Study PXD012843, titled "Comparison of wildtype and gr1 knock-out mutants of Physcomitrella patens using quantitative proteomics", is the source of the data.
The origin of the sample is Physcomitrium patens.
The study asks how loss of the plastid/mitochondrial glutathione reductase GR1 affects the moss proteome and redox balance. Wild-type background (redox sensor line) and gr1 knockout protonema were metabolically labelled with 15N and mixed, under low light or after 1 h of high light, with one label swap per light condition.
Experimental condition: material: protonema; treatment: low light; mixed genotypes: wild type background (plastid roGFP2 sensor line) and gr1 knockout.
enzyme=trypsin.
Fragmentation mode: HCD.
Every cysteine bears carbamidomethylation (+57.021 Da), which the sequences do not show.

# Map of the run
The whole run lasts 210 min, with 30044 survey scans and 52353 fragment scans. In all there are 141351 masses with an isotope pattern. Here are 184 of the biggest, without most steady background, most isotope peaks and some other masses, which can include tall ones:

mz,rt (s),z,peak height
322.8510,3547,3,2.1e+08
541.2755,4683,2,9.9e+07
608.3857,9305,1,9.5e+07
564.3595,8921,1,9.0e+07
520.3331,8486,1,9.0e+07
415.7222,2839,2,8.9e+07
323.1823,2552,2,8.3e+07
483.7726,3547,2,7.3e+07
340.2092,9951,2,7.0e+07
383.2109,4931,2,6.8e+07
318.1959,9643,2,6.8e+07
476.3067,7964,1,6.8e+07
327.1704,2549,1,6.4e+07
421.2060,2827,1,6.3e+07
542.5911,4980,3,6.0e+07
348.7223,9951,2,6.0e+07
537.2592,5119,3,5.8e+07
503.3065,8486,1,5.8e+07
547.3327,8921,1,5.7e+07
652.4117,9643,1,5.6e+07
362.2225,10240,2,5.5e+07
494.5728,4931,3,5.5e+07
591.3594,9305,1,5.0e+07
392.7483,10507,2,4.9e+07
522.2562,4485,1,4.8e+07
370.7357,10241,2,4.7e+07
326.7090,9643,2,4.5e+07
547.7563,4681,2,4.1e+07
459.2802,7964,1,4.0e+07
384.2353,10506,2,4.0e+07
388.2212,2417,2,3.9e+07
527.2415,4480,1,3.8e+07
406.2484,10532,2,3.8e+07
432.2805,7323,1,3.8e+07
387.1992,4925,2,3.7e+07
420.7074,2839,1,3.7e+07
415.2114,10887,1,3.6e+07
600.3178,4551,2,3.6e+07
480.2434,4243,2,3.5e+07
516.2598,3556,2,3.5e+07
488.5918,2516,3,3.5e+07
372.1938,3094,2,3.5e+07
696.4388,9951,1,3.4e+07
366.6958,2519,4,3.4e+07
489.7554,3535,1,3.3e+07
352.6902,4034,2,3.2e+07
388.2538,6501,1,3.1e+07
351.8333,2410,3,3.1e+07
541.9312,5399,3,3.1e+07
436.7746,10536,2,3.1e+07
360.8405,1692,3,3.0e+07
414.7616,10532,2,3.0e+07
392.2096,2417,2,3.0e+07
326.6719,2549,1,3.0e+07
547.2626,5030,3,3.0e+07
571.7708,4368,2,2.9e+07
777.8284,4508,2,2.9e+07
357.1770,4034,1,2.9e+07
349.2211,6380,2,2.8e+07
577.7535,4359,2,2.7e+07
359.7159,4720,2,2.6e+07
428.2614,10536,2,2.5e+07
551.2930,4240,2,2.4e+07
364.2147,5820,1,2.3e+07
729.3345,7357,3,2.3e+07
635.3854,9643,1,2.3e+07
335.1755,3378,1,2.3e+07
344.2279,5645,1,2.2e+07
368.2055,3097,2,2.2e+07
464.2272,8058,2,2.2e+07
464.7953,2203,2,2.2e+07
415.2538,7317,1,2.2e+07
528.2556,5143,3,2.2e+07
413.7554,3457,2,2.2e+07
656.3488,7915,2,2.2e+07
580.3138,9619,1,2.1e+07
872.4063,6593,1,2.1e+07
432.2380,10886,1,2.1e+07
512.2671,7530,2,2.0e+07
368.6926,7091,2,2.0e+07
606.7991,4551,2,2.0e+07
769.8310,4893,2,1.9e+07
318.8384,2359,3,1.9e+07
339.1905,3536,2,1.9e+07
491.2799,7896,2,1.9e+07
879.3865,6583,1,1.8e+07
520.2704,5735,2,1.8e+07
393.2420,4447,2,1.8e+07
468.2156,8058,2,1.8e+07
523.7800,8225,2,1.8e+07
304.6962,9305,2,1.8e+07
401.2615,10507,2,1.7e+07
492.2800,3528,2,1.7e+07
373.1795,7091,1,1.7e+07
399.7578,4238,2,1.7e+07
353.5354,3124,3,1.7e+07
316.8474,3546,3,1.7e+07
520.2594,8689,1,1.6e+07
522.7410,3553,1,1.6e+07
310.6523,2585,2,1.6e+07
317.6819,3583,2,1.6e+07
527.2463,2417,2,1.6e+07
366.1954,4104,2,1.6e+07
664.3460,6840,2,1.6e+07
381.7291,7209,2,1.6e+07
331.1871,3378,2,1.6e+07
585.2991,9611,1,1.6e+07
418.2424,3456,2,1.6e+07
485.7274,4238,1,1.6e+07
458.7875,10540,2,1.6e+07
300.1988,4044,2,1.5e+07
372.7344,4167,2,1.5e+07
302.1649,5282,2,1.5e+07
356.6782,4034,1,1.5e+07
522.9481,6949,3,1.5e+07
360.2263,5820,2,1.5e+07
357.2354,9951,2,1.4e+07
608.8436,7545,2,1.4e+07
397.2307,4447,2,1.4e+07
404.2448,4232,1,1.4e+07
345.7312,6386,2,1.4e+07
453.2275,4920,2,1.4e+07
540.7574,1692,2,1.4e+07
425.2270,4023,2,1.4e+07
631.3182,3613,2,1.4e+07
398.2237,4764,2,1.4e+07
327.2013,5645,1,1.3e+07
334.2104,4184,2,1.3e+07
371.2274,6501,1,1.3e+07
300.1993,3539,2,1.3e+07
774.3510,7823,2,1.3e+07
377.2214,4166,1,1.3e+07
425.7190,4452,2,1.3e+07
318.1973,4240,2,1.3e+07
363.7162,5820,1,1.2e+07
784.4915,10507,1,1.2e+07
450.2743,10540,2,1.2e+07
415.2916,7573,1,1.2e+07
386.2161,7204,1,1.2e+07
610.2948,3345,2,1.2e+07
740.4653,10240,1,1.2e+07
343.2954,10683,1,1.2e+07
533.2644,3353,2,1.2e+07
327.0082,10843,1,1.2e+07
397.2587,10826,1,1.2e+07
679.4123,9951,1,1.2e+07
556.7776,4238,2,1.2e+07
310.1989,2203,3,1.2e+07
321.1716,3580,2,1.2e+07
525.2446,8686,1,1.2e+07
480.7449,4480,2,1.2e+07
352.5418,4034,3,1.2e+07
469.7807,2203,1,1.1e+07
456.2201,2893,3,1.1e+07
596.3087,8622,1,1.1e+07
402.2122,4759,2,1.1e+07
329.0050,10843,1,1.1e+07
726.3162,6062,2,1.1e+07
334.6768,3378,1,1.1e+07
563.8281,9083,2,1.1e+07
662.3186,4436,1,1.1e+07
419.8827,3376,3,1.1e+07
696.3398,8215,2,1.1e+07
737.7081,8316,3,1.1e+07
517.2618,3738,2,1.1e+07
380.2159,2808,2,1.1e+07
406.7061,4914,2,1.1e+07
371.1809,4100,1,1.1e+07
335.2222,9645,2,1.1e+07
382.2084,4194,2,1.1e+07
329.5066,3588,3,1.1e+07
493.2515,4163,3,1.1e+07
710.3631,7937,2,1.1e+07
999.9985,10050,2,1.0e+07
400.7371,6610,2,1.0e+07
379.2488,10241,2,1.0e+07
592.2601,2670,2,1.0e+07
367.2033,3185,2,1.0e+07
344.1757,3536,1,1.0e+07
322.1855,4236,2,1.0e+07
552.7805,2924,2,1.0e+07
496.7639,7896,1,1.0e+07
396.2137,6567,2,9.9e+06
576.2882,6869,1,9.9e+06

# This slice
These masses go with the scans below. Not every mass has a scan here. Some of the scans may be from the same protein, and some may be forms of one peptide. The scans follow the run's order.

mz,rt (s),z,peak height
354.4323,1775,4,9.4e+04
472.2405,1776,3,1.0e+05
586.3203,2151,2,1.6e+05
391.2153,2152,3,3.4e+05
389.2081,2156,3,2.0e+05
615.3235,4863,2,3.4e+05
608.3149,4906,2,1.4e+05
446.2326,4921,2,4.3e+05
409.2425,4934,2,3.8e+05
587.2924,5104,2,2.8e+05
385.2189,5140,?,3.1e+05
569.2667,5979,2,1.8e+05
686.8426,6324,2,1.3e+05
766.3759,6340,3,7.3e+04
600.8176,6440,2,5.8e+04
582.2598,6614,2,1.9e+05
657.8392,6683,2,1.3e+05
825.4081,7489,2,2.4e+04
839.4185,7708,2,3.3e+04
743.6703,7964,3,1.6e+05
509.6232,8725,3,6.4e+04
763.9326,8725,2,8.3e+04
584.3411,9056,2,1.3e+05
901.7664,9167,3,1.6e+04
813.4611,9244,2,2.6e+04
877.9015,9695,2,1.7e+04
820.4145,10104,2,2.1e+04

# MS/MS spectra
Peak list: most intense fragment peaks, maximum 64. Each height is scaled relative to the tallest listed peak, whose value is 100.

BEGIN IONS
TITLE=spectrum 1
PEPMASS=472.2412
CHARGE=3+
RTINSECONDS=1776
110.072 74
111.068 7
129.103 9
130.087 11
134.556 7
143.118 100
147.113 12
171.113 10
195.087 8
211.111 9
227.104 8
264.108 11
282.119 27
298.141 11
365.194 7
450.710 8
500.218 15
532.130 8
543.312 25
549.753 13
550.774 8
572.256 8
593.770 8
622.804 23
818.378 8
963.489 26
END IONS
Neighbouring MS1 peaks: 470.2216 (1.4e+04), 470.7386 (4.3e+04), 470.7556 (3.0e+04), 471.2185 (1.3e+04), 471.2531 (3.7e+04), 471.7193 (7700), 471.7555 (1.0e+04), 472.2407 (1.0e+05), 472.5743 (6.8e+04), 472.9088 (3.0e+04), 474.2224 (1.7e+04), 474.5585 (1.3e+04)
Best match: AVSGHPDAHPEAVK (0.90)
Peak labels:
y1: 147.113
y5: 543.312
y9: 963.489
y10^2: 550.774
y12^2: 622.804
b2: 171.113
b11^2: 549.753
y1-H2O: 129.103
y1-NH3: 130.087
a2: 143.118
int GH: 195.087
int PE: 227.104
int SGH-H2O: 264.108
int SGH: 282.119
int PEA: 298.141
immonium H: 110.072

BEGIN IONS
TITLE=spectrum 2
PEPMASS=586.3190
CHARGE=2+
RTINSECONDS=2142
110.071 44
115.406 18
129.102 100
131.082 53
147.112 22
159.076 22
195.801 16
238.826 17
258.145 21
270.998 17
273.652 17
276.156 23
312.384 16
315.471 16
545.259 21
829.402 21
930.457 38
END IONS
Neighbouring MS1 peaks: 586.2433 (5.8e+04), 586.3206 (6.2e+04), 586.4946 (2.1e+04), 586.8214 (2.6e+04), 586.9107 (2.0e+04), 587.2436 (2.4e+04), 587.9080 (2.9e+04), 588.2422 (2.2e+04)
Best match: KITVGQGPDEK (0.99)
Peak labels:
y1: 147.112
y2: 276.156
y5: 545.259
y8: 829.402
y9: 930.457
y1-H2O: 129.102
y2-H2O: 258.145

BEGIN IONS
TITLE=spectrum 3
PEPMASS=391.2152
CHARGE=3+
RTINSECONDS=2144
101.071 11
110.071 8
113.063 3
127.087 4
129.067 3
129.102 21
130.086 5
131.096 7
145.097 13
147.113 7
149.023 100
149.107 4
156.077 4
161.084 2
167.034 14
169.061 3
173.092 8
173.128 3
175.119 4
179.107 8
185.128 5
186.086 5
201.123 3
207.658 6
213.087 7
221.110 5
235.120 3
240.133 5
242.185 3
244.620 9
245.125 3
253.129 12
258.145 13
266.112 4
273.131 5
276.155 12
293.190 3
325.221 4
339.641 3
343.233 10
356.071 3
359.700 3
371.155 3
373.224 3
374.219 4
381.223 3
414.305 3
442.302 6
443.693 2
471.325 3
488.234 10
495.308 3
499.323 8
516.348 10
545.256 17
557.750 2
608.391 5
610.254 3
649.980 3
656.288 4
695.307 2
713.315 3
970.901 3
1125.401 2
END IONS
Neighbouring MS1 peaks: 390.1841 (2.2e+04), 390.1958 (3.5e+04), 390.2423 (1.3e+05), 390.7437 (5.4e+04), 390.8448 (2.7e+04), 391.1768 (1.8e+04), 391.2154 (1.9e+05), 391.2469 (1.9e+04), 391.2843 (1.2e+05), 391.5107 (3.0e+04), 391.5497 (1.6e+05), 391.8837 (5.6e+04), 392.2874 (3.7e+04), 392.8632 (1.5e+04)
Same neutral mass as scan 2, in a different charge state and at about the same time. Recurring here: scan 2's y1, y2 and y5.
Best match: KITVGQGPDEK (0.99)
Peak labels:
y1: 147.113
y2: 276.155
y4: 488.234
y4^2: 244.620
y5: 545.256
y5^2: 273.131
b2: 242.185
b3: 343.233
b4: 442.302
b5: 499.323
y1-H2O: 129.102
y1-NH3: 130.086
y2-H2O: 258.145
y6-NH3: 656.288
y7-NH3: 713.315
b3-H2O: 325.221
a4: 414.305
a5: 471.325
immonium Q: 101.071

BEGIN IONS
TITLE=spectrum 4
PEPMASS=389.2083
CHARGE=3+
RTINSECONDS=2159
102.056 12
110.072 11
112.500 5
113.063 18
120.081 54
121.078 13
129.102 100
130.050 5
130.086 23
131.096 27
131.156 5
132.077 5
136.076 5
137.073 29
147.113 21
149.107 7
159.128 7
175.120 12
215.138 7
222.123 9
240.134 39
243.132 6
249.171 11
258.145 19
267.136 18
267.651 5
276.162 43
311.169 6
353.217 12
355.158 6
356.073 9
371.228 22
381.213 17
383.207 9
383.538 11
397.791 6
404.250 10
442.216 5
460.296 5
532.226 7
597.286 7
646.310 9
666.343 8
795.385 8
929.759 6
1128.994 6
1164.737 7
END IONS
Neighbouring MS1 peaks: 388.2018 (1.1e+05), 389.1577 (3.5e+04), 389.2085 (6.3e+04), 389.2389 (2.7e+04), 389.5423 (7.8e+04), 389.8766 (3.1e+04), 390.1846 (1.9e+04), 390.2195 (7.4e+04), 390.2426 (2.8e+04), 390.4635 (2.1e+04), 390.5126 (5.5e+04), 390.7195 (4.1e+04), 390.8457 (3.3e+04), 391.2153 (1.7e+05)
Best match: EKIEDFKEK (0.99)
Peak labels:
y1: 147.113
y3: 404.250
y4^2: 276.162
y5: 666.343
y6: 795.385
b2: 258.145
b3: 371.228
y1-H2O: 129.102
y1-NH3: 130.086
y4-NH3^2: 267.651
b2-H2O: 240.134
b3-H2O: 353.217
b5-H2O: 597.286
a1: 102.056
prec-H2O^3: 383.207
int IE-CO: 215.138
int IE: 243.132
immonium F: 120.081
prec-H2O^3+i: 383.538

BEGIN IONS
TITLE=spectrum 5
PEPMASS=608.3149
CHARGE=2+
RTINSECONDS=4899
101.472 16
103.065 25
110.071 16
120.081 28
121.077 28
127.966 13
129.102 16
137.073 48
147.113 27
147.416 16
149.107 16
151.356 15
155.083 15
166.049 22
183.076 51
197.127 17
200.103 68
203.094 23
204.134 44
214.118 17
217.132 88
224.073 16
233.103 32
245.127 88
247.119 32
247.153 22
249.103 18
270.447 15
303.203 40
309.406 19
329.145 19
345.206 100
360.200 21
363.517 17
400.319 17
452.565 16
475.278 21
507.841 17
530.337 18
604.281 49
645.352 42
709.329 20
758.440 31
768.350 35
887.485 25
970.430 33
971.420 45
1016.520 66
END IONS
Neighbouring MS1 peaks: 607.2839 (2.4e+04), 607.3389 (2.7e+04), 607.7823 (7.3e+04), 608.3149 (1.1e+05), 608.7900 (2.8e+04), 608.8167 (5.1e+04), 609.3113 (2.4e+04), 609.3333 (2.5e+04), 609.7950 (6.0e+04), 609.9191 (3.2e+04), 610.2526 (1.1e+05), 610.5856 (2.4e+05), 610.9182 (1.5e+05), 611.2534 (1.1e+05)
Best match: AQEEIDQVVGK (0.99)
Peak labels:
y1: 147.113
y2: 204.134
y3: 303.203
y6: 645.352
y7: 758.440
y8: 887.485
y9: 1016.520
b2: 200.103
b3: 329.145
y1-H2O: 129.102
b2-NH3: 183.076

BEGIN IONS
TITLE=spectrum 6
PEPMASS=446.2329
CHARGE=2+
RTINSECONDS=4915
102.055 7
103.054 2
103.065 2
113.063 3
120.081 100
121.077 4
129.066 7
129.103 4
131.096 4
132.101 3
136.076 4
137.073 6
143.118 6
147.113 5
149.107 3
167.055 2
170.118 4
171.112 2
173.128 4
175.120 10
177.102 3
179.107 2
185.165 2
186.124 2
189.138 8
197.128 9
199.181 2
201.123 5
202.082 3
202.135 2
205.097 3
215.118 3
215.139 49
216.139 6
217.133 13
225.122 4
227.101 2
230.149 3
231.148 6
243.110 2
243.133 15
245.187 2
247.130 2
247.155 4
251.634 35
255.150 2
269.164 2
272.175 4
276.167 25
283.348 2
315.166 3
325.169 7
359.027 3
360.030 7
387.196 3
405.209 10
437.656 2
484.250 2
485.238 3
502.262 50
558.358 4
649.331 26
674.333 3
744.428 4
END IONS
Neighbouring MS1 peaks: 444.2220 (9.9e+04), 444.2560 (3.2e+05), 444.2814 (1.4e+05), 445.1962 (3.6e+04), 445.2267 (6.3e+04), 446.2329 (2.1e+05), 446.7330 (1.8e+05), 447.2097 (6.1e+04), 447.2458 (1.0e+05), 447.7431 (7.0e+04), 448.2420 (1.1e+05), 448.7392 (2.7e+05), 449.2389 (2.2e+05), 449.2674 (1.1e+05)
Best match: EIFPETR (0.99)
Peak labels:
y1: 175.120
y2: 276.167
y3: 405.209
y4: 502.262
y4^2: 251.634
y5: 649.331
y5^2: 325.169
b2: 243.133
y3-H2O: 387.196
y4-H2O: 484.250
y4-NH3: 485.238
b2-H2O: 225.122
a1: 102.055
a2: 215.139
int PE: 227.101
immonium F: 120.081

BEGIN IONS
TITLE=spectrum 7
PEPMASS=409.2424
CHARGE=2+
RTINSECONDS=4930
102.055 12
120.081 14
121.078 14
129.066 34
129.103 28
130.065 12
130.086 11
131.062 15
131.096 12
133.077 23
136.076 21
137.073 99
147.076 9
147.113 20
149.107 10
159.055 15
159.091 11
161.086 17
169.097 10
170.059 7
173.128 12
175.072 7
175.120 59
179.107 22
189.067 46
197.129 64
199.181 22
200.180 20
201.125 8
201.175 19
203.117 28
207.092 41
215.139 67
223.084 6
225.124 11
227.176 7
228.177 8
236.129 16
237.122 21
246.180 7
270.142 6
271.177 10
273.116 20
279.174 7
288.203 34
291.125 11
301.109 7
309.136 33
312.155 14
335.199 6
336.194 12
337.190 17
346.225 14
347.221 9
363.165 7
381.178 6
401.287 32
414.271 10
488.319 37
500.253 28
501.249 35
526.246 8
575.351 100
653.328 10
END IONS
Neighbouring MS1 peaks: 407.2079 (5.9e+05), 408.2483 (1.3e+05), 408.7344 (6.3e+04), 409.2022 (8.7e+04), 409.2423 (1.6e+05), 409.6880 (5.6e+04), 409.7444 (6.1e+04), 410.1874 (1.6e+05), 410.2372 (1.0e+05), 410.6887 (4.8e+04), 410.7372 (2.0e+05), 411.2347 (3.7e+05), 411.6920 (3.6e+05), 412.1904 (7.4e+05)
Best match: unidentified

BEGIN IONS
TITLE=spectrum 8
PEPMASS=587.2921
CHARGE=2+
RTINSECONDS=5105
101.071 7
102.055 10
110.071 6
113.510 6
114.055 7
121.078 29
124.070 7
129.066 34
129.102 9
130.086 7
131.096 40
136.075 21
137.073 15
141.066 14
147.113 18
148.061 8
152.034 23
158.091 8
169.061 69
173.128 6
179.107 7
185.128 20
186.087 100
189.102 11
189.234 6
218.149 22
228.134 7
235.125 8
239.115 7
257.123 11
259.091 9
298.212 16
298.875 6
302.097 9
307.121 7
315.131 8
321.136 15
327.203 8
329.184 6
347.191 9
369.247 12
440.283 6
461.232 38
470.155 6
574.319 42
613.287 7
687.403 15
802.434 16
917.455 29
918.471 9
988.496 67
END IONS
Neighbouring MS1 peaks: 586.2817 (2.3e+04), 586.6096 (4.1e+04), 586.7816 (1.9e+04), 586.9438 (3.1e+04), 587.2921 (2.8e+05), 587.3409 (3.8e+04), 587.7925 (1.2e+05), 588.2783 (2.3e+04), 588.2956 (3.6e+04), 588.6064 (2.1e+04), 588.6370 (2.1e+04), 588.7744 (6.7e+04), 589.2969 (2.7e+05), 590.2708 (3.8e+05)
Best match: GQADDIINEAK (0.99)
Peak labels:
y1: 147.113
y2: 218.149
y3: 347.191
y4: 461.232
y5: 574.319
y6: 687.403
y7: 802.434
y8: 917.455
y9: 988.496
b2: 186.087
b3: 257.123
y1-H2O: 129.102
y1-NH3: 130.086
y3-H2O: 329.184
b2-NH3: 169.061
b3-H2O: 239.115
b5-NH3: 470.155
a2: 158.091
int IN: 228.134
int ADD: 302.097
int QAD: 315.131
immonium Q: 101.071
immonium E: 102.055

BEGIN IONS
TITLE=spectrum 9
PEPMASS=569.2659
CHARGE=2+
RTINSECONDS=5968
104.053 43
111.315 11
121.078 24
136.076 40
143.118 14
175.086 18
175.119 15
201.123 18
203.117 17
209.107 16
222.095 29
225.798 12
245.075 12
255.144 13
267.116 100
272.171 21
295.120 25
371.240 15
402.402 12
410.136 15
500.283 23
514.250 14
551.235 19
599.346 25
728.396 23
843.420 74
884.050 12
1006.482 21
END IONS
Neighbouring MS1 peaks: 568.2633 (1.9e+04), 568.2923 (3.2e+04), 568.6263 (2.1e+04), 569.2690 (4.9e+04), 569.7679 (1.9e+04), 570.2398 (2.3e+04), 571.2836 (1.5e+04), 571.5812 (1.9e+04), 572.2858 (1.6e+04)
Best match: MYDEVEVPR (0.99)
Peak labels:
y1: 175.119
y2: 272.171
y3: 371.240
y4: 500.283
y5: 599.346
y6: 728.396
y7: 843.420
y8: 1006.482
b3: 410.136
y2-NH3: 255.144
a2: 267.116
int DE: 245.075
immonium M: 104.053
immonium Y: 136.076

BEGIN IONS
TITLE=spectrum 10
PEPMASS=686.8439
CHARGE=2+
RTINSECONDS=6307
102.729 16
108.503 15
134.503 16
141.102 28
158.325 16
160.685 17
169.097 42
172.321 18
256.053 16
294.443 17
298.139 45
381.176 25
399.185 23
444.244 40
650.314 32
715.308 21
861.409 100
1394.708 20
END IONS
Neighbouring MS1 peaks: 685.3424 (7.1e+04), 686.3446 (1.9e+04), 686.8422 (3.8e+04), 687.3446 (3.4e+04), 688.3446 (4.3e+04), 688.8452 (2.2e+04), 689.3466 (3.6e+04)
Best match: PAETIPNPSFGDK (0.90)
Peak labels:
y6: 650.314
y8: 861.409
b2: 169.097
b3: 298.139
b4: 399.185
b4-H2O: 381.176
a2: 141.102

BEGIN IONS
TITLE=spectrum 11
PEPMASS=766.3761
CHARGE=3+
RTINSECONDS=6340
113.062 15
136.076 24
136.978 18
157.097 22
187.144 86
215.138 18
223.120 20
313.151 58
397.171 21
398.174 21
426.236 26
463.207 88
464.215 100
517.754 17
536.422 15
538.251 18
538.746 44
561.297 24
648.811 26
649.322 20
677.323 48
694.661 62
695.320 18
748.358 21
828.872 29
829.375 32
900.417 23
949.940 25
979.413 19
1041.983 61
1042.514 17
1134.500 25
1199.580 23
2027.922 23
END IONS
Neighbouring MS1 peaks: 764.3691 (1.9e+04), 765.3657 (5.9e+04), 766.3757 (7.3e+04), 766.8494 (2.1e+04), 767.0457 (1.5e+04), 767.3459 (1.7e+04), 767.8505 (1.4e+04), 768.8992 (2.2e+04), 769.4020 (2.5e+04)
Best match: TLPSGALTSDGPPTTHSDTGIDR via the M+1 peak (0.90)
Peak labels:
y5: 561.297
y8: 900.417
y11: 1199.580
y12^2: 648.811
y13^2: 677.323
y16^2: 828.872
y21^3: 694.661
b2: 215.138
a2: 187.144
int PSGA: 313.151
int PSGAL: 426.236
y16^2+i: 829.375

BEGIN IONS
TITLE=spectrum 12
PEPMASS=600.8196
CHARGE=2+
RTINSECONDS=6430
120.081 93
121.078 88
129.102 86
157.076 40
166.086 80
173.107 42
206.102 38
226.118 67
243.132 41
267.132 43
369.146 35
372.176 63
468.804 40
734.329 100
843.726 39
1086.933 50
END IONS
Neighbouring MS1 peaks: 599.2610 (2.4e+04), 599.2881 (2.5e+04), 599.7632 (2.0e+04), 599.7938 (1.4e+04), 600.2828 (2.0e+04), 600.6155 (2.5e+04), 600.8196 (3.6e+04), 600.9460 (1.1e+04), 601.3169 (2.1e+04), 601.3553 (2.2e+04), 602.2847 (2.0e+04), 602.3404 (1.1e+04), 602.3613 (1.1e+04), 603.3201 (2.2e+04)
Best match: KLPQPPEGSTF (0.90)
Peak labels:
y1: 166.086
y2: 267.132
y7: 734.329
immonium F: 120.081

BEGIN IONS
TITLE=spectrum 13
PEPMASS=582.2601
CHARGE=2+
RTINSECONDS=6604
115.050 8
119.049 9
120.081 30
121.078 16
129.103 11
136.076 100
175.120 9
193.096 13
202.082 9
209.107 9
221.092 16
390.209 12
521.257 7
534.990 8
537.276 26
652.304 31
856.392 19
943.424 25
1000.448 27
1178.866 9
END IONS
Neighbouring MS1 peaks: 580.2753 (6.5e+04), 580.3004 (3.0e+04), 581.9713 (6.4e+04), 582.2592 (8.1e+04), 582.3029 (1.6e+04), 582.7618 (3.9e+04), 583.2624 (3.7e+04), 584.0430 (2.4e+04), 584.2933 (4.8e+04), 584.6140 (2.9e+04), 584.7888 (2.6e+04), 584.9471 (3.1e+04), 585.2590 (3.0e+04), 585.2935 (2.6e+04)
Best match: YGSGFDFSAGR (0.99)
Peak labels:
y1: 175.120
y4: 390.209
y5: 537.276
y6: 652.304
y8: 856.392
y9: 943.424
y10: 1000.448
b2: 221.092
a2: 193.096
int GSG: 202.082
immonium F: 120.081
immonium Y: 136.076

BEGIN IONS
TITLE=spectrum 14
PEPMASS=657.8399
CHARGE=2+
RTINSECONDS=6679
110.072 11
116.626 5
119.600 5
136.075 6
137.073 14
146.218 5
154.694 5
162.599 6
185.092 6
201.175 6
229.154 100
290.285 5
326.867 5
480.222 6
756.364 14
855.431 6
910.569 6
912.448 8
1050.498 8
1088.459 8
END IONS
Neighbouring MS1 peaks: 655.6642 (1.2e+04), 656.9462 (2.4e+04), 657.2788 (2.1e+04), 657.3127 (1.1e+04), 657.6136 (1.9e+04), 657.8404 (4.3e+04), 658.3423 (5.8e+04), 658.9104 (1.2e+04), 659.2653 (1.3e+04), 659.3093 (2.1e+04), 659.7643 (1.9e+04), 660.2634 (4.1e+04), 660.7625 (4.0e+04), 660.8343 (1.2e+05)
Best match: IYVHDGAVGSSPL (0.85)
Peak labels:
y2: 229.154
b7: 756.364
b8: 855.431
b9: 912.448
int SP: 185.092
immonium H: 110.072
immonium Y: 136.075

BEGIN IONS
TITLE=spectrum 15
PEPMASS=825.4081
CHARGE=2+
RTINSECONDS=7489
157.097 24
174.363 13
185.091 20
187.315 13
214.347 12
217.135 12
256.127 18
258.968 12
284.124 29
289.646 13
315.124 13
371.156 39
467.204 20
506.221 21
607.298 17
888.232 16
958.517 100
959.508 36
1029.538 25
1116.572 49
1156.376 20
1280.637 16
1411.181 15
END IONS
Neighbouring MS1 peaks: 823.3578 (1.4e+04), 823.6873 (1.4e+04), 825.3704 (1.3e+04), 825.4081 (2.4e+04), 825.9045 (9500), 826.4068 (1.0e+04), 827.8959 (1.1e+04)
Best match: SPADYSAPVNFQTPR (0.90)
Peak labels:
y8: 958.517
y9: 1029.538
y10: 1116.572
b2: 185.091
b3: 256.127
b4: 371.156
a2: 157.097
int PAD: 284.124

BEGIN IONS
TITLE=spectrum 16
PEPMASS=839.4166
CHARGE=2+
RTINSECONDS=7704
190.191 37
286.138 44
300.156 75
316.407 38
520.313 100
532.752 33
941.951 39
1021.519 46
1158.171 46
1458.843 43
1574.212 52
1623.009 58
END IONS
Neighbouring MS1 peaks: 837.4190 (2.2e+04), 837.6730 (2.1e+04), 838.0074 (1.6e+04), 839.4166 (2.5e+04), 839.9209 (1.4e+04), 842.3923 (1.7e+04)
Best match: IGEVEESAEVDPYIK (0.60)
Peak labels:
y4: 520.313
y9: 1021.519
b3: 300.156
int GEV: 286.138

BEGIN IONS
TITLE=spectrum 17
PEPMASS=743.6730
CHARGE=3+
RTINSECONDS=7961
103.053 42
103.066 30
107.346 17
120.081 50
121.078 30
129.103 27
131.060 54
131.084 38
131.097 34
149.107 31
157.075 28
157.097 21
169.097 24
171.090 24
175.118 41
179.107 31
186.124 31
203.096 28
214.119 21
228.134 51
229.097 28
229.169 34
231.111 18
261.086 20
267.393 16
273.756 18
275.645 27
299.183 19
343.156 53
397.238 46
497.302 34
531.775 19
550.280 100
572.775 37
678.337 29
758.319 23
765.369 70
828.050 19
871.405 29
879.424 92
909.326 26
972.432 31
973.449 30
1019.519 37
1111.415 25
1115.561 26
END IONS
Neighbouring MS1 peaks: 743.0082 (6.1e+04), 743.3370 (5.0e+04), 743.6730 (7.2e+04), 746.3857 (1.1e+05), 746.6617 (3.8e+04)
Best match: not identified

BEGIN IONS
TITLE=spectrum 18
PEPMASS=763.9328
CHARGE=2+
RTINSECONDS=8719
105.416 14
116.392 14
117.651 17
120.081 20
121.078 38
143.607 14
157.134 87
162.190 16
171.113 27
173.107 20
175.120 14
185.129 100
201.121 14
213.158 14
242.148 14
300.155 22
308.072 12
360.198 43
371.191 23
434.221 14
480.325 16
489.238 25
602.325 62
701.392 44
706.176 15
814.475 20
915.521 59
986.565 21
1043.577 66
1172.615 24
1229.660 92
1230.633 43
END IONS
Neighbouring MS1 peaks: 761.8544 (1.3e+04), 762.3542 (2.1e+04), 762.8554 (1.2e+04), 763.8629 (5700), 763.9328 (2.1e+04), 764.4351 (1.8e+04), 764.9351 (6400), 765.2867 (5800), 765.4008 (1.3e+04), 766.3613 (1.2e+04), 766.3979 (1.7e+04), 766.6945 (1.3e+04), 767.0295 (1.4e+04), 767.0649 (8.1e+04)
Best match: AILGEGATLVLEGQR (0.99)
Peak labels:
y1: 175.120
y3: 360.198
y4: 489.238
y5: 602.325
y6: 701.392
y7: 814.475
y8: 915.521
y9: 986.565
y10: 1043.577
y11: 1172.615
y12: 1229.660
b2: 185.129
a2: 157.134
int LG: 171.113
int LV: 213.158
int LGE: 300.155

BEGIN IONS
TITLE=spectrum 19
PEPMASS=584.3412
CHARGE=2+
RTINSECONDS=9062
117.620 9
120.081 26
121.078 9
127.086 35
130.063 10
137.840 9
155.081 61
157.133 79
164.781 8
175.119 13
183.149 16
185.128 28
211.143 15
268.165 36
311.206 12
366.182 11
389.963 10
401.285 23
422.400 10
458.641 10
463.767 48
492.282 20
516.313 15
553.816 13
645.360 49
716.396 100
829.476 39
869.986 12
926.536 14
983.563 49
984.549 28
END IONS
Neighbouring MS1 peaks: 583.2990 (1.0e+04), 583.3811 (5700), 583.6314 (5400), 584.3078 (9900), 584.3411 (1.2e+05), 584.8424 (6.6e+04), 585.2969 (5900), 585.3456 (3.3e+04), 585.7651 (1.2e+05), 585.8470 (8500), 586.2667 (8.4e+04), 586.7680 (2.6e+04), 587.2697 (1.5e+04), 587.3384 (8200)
Best match: ALGPLAEDLLR (0.99)
Peak labels:
y1: 175.119
y3: 401.285
y4: 516.313
y5: 645.360
y6: 716.396
y7: 829.476
y8: 926.536
y8^2: 463.767
y9: 983.563
y9^2: 492.282
b2: 185.128
a2: 157.133
int GP-CO: 127.086
int GP: 155.081
int PL-CO: 183.149
int PL: 211.143
int LGP: 268.165

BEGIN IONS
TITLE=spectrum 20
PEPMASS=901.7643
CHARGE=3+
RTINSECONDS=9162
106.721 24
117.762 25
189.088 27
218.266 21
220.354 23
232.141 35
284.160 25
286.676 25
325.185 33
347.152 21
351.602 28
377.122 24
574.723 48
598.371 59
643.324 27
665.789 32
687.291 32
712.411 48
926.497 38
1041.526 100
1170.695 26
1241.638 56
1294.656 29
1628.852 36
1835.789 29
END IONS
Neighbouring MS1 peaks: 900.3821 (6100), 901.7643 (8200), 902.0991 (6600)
Best match: SEDSGKDDADQVTLSLDDVNPVGLGR via the M+1 peak (0.90)
Peak labels:
y2: 232.141
y6: 598.371
y7: 712.411
y9: 926.497
y10: 1041.526
y12: 1241.638
b11^2: 574.723
a2: 189.088

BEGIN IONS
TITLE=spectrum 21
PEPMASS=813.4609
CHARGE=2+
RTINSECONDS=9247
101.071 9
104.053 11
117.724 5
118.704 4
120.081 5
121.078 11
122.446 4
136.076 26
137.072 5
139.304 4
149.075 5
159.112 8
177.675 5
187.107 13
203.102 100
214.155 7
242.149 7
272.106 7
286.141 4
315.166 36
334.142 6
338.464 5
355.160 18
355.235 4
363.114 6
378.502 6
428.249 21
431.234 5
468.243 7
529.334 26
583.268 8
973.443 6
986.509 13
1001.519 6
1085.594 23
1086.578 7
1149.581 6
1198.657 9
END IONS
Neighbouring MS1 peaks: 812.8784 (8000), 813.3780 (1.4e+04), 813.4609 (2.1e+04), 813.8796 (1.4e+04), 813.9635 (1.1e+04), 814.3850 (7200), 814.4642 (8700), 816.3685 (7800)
Best match: SVQIIVGDLGDPATLK (0.90)
Peak labels:
y5: 529.334
y10: 986.509
y11: 1085.594
y12: 1198.657
b2: 187.107
b3: 315.166
b4: 428.249
a2: 159.112
int GDL: 286.141
int QII: 355.235
immonium Q: 101.071

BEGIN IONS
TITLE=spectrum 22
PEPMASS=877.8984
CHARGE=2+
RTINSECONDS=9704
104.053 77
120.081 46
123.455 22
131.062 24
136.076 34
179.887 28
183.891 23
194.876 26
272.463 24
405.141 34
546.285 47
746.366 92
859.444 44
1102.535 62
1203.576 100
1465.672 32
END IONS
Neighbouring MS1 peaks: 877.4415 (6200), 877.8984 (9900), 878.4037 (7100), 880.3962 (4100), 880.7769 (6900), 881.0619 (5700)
Best match: TGMDFTDQIAELEER (0.95)
Peak labels:
y4: 546.285
y6: 746.366
y7: 859.444
y9: 1102.535
y10: 1203.576
y12: 1465.672
b4: 405.141
immonium M: 104.053
immonium F: 120.081

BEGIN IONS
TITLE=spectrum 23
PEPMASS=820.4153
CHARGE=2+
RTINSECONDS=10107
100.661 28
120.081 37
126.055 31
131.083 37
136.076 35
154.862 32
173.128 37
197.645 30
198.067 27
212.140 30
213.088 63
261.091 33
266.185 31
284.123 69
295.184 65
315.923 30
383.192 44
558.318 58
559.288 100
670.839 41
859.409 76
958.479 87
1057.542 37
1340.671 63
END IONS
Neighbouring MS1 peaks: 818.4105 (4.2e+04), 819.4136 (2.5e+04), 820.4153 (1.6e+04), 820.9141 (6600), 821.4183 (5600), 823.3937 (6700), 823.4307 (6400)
Best match: EGLPDAVVWNPWEK (0.90)
Peak labels:
y4: 559.288
y6: 859.409
y7: 958.479
y8: 1057.542
y11: 1340.671
y11^2: 670.839
int PDA: 284.123
int GLPD: 383.192

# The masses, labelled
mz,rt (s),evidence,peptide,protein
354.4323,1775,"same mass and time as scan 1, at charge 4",AVSGHPDAHPEAVK,Uncharacterized protein (A9S9Q5)
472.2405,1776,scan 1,AVSGHPDAHPEAVK,Uncharacterized protein (A9S9Q5)
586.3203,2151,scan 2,KITVGQGPDEK,Formate--tetrahydrofolate ligase (A9TG75)
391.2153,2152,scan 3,KITVGQGPDEK,Formate--tetrahydrofolate ligase (A9TG75)
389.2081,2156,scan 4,EKIEDFKEK,C2 domain-containing protein (A0A7I4E3H3)
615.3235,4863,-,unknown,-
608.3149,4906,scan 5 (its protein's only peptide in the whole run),AQEEIDQVVGK,Cytochrome P450 (A9SLQ9) (rests on one peptide)
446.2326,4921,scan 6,EIFPETR,DUF1731 domain-containing protein (A0A7I4E3K8)
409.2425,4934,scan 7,unknown,-
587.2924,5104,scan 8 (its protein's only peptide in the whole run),GQADDIINEAK,ATP-dependent Clp protease proteolytic subunit (A0A7I4AID8) (rests on one peptide)
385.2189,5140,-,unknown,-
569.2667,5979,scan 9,MYDEVEVPR,transaldolase (A9TQS8)
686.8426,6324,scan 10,PAETIPNPSFGDK,Uncharacterized protein (A0A2K1II50)
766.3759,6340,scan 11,TLPSGALTSDGPPTTHSDTGIDR via the M+1 peak,Uncharacterized protein (A0A2K1KKS0)
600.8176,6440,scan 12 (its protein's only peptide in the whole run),KLPQPPEGSTF,UBC core domain-containing protein (A9SAD0) (rests on one peptide)
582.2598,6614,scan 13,YGSGFDFSAGR,NADP-dependent oxidoreductase domain-containing protein (A9TD50)
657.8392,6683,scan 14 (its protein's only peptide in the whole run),IYVHDGAVGSSPL,phosphoenolpyruvate carboxykinase (ATP) (A0A2K1J794) (rests on one peptide)
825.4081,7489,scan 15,SPADYSAPVNFQTPR,Uncharacterized protein (A0A2K1II50)
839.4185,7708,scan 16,IGEVEESAEVDPYIK (uncertain),"acetyl-CoA carboxytransferase (A0A2K1IMA2), if the peptide is right"
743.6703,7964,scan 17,unknown,-
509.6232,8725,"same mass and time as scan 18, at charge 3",AILGEGATLVLEGQR,DUF1731 domain-containing protein (A0A7I4E3K8)
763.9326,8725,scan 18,AILGEGATLVLEGQR,DUF1731 domain-containing protein (A0A7I4E3K8)
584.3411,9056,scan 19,ALGPLAEDLLR,transaldolase (A9TQS8)
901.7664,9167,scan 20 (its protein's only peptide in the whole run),SEDSGKDDADQVTLSLDDVNPVGLGR via the M+1 peak,NAD(P)-binding domain-containing protein (A0A2K1IDM6) (rests on one peptide)
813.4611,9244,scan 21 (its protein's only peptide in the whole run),SVQIIVGDLGDPATLK,NAD(P)-binding domain-containing protein (A0A2K1IDM6) (rests on one peptide)
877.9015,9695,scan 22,TGMDFTDQIAELEER,acetyl-CoA carboxytransferase (A0A2K1IMA2)
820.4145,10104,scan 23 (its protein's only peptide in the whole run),EGLPDAVVWNPWEK,glucose-6-phosphate 1-epimerase (A9RR40) (rests on one peptide)

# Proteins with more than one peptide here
- Scans 6 and 18: 2 peptides of DUF1731 domain-containing protein (A0A7I4E3K8). These scans cover residues 204-210 and 426-440 of its 468 residues.
- Scans 9 and 19: 2 peptides of transaldolase (LOC112292756, A9TQS8). These scans cover residues 191-199 and 372-382 of its 408 residues.
- Scans 10 and 15: 2 peptides of Uncharacterized protein (LOC112276042, A0A2K1II50). These scans cover residues 89-101 and 112-126 of its 301 residues.
- Scans 20 and 21: 2 peptides of NAD(P)-binding domain-containing protein (LOC112277312, A0A2K1IDM6). These scans cover residues 130-155 and 250-265 of its 647 residues.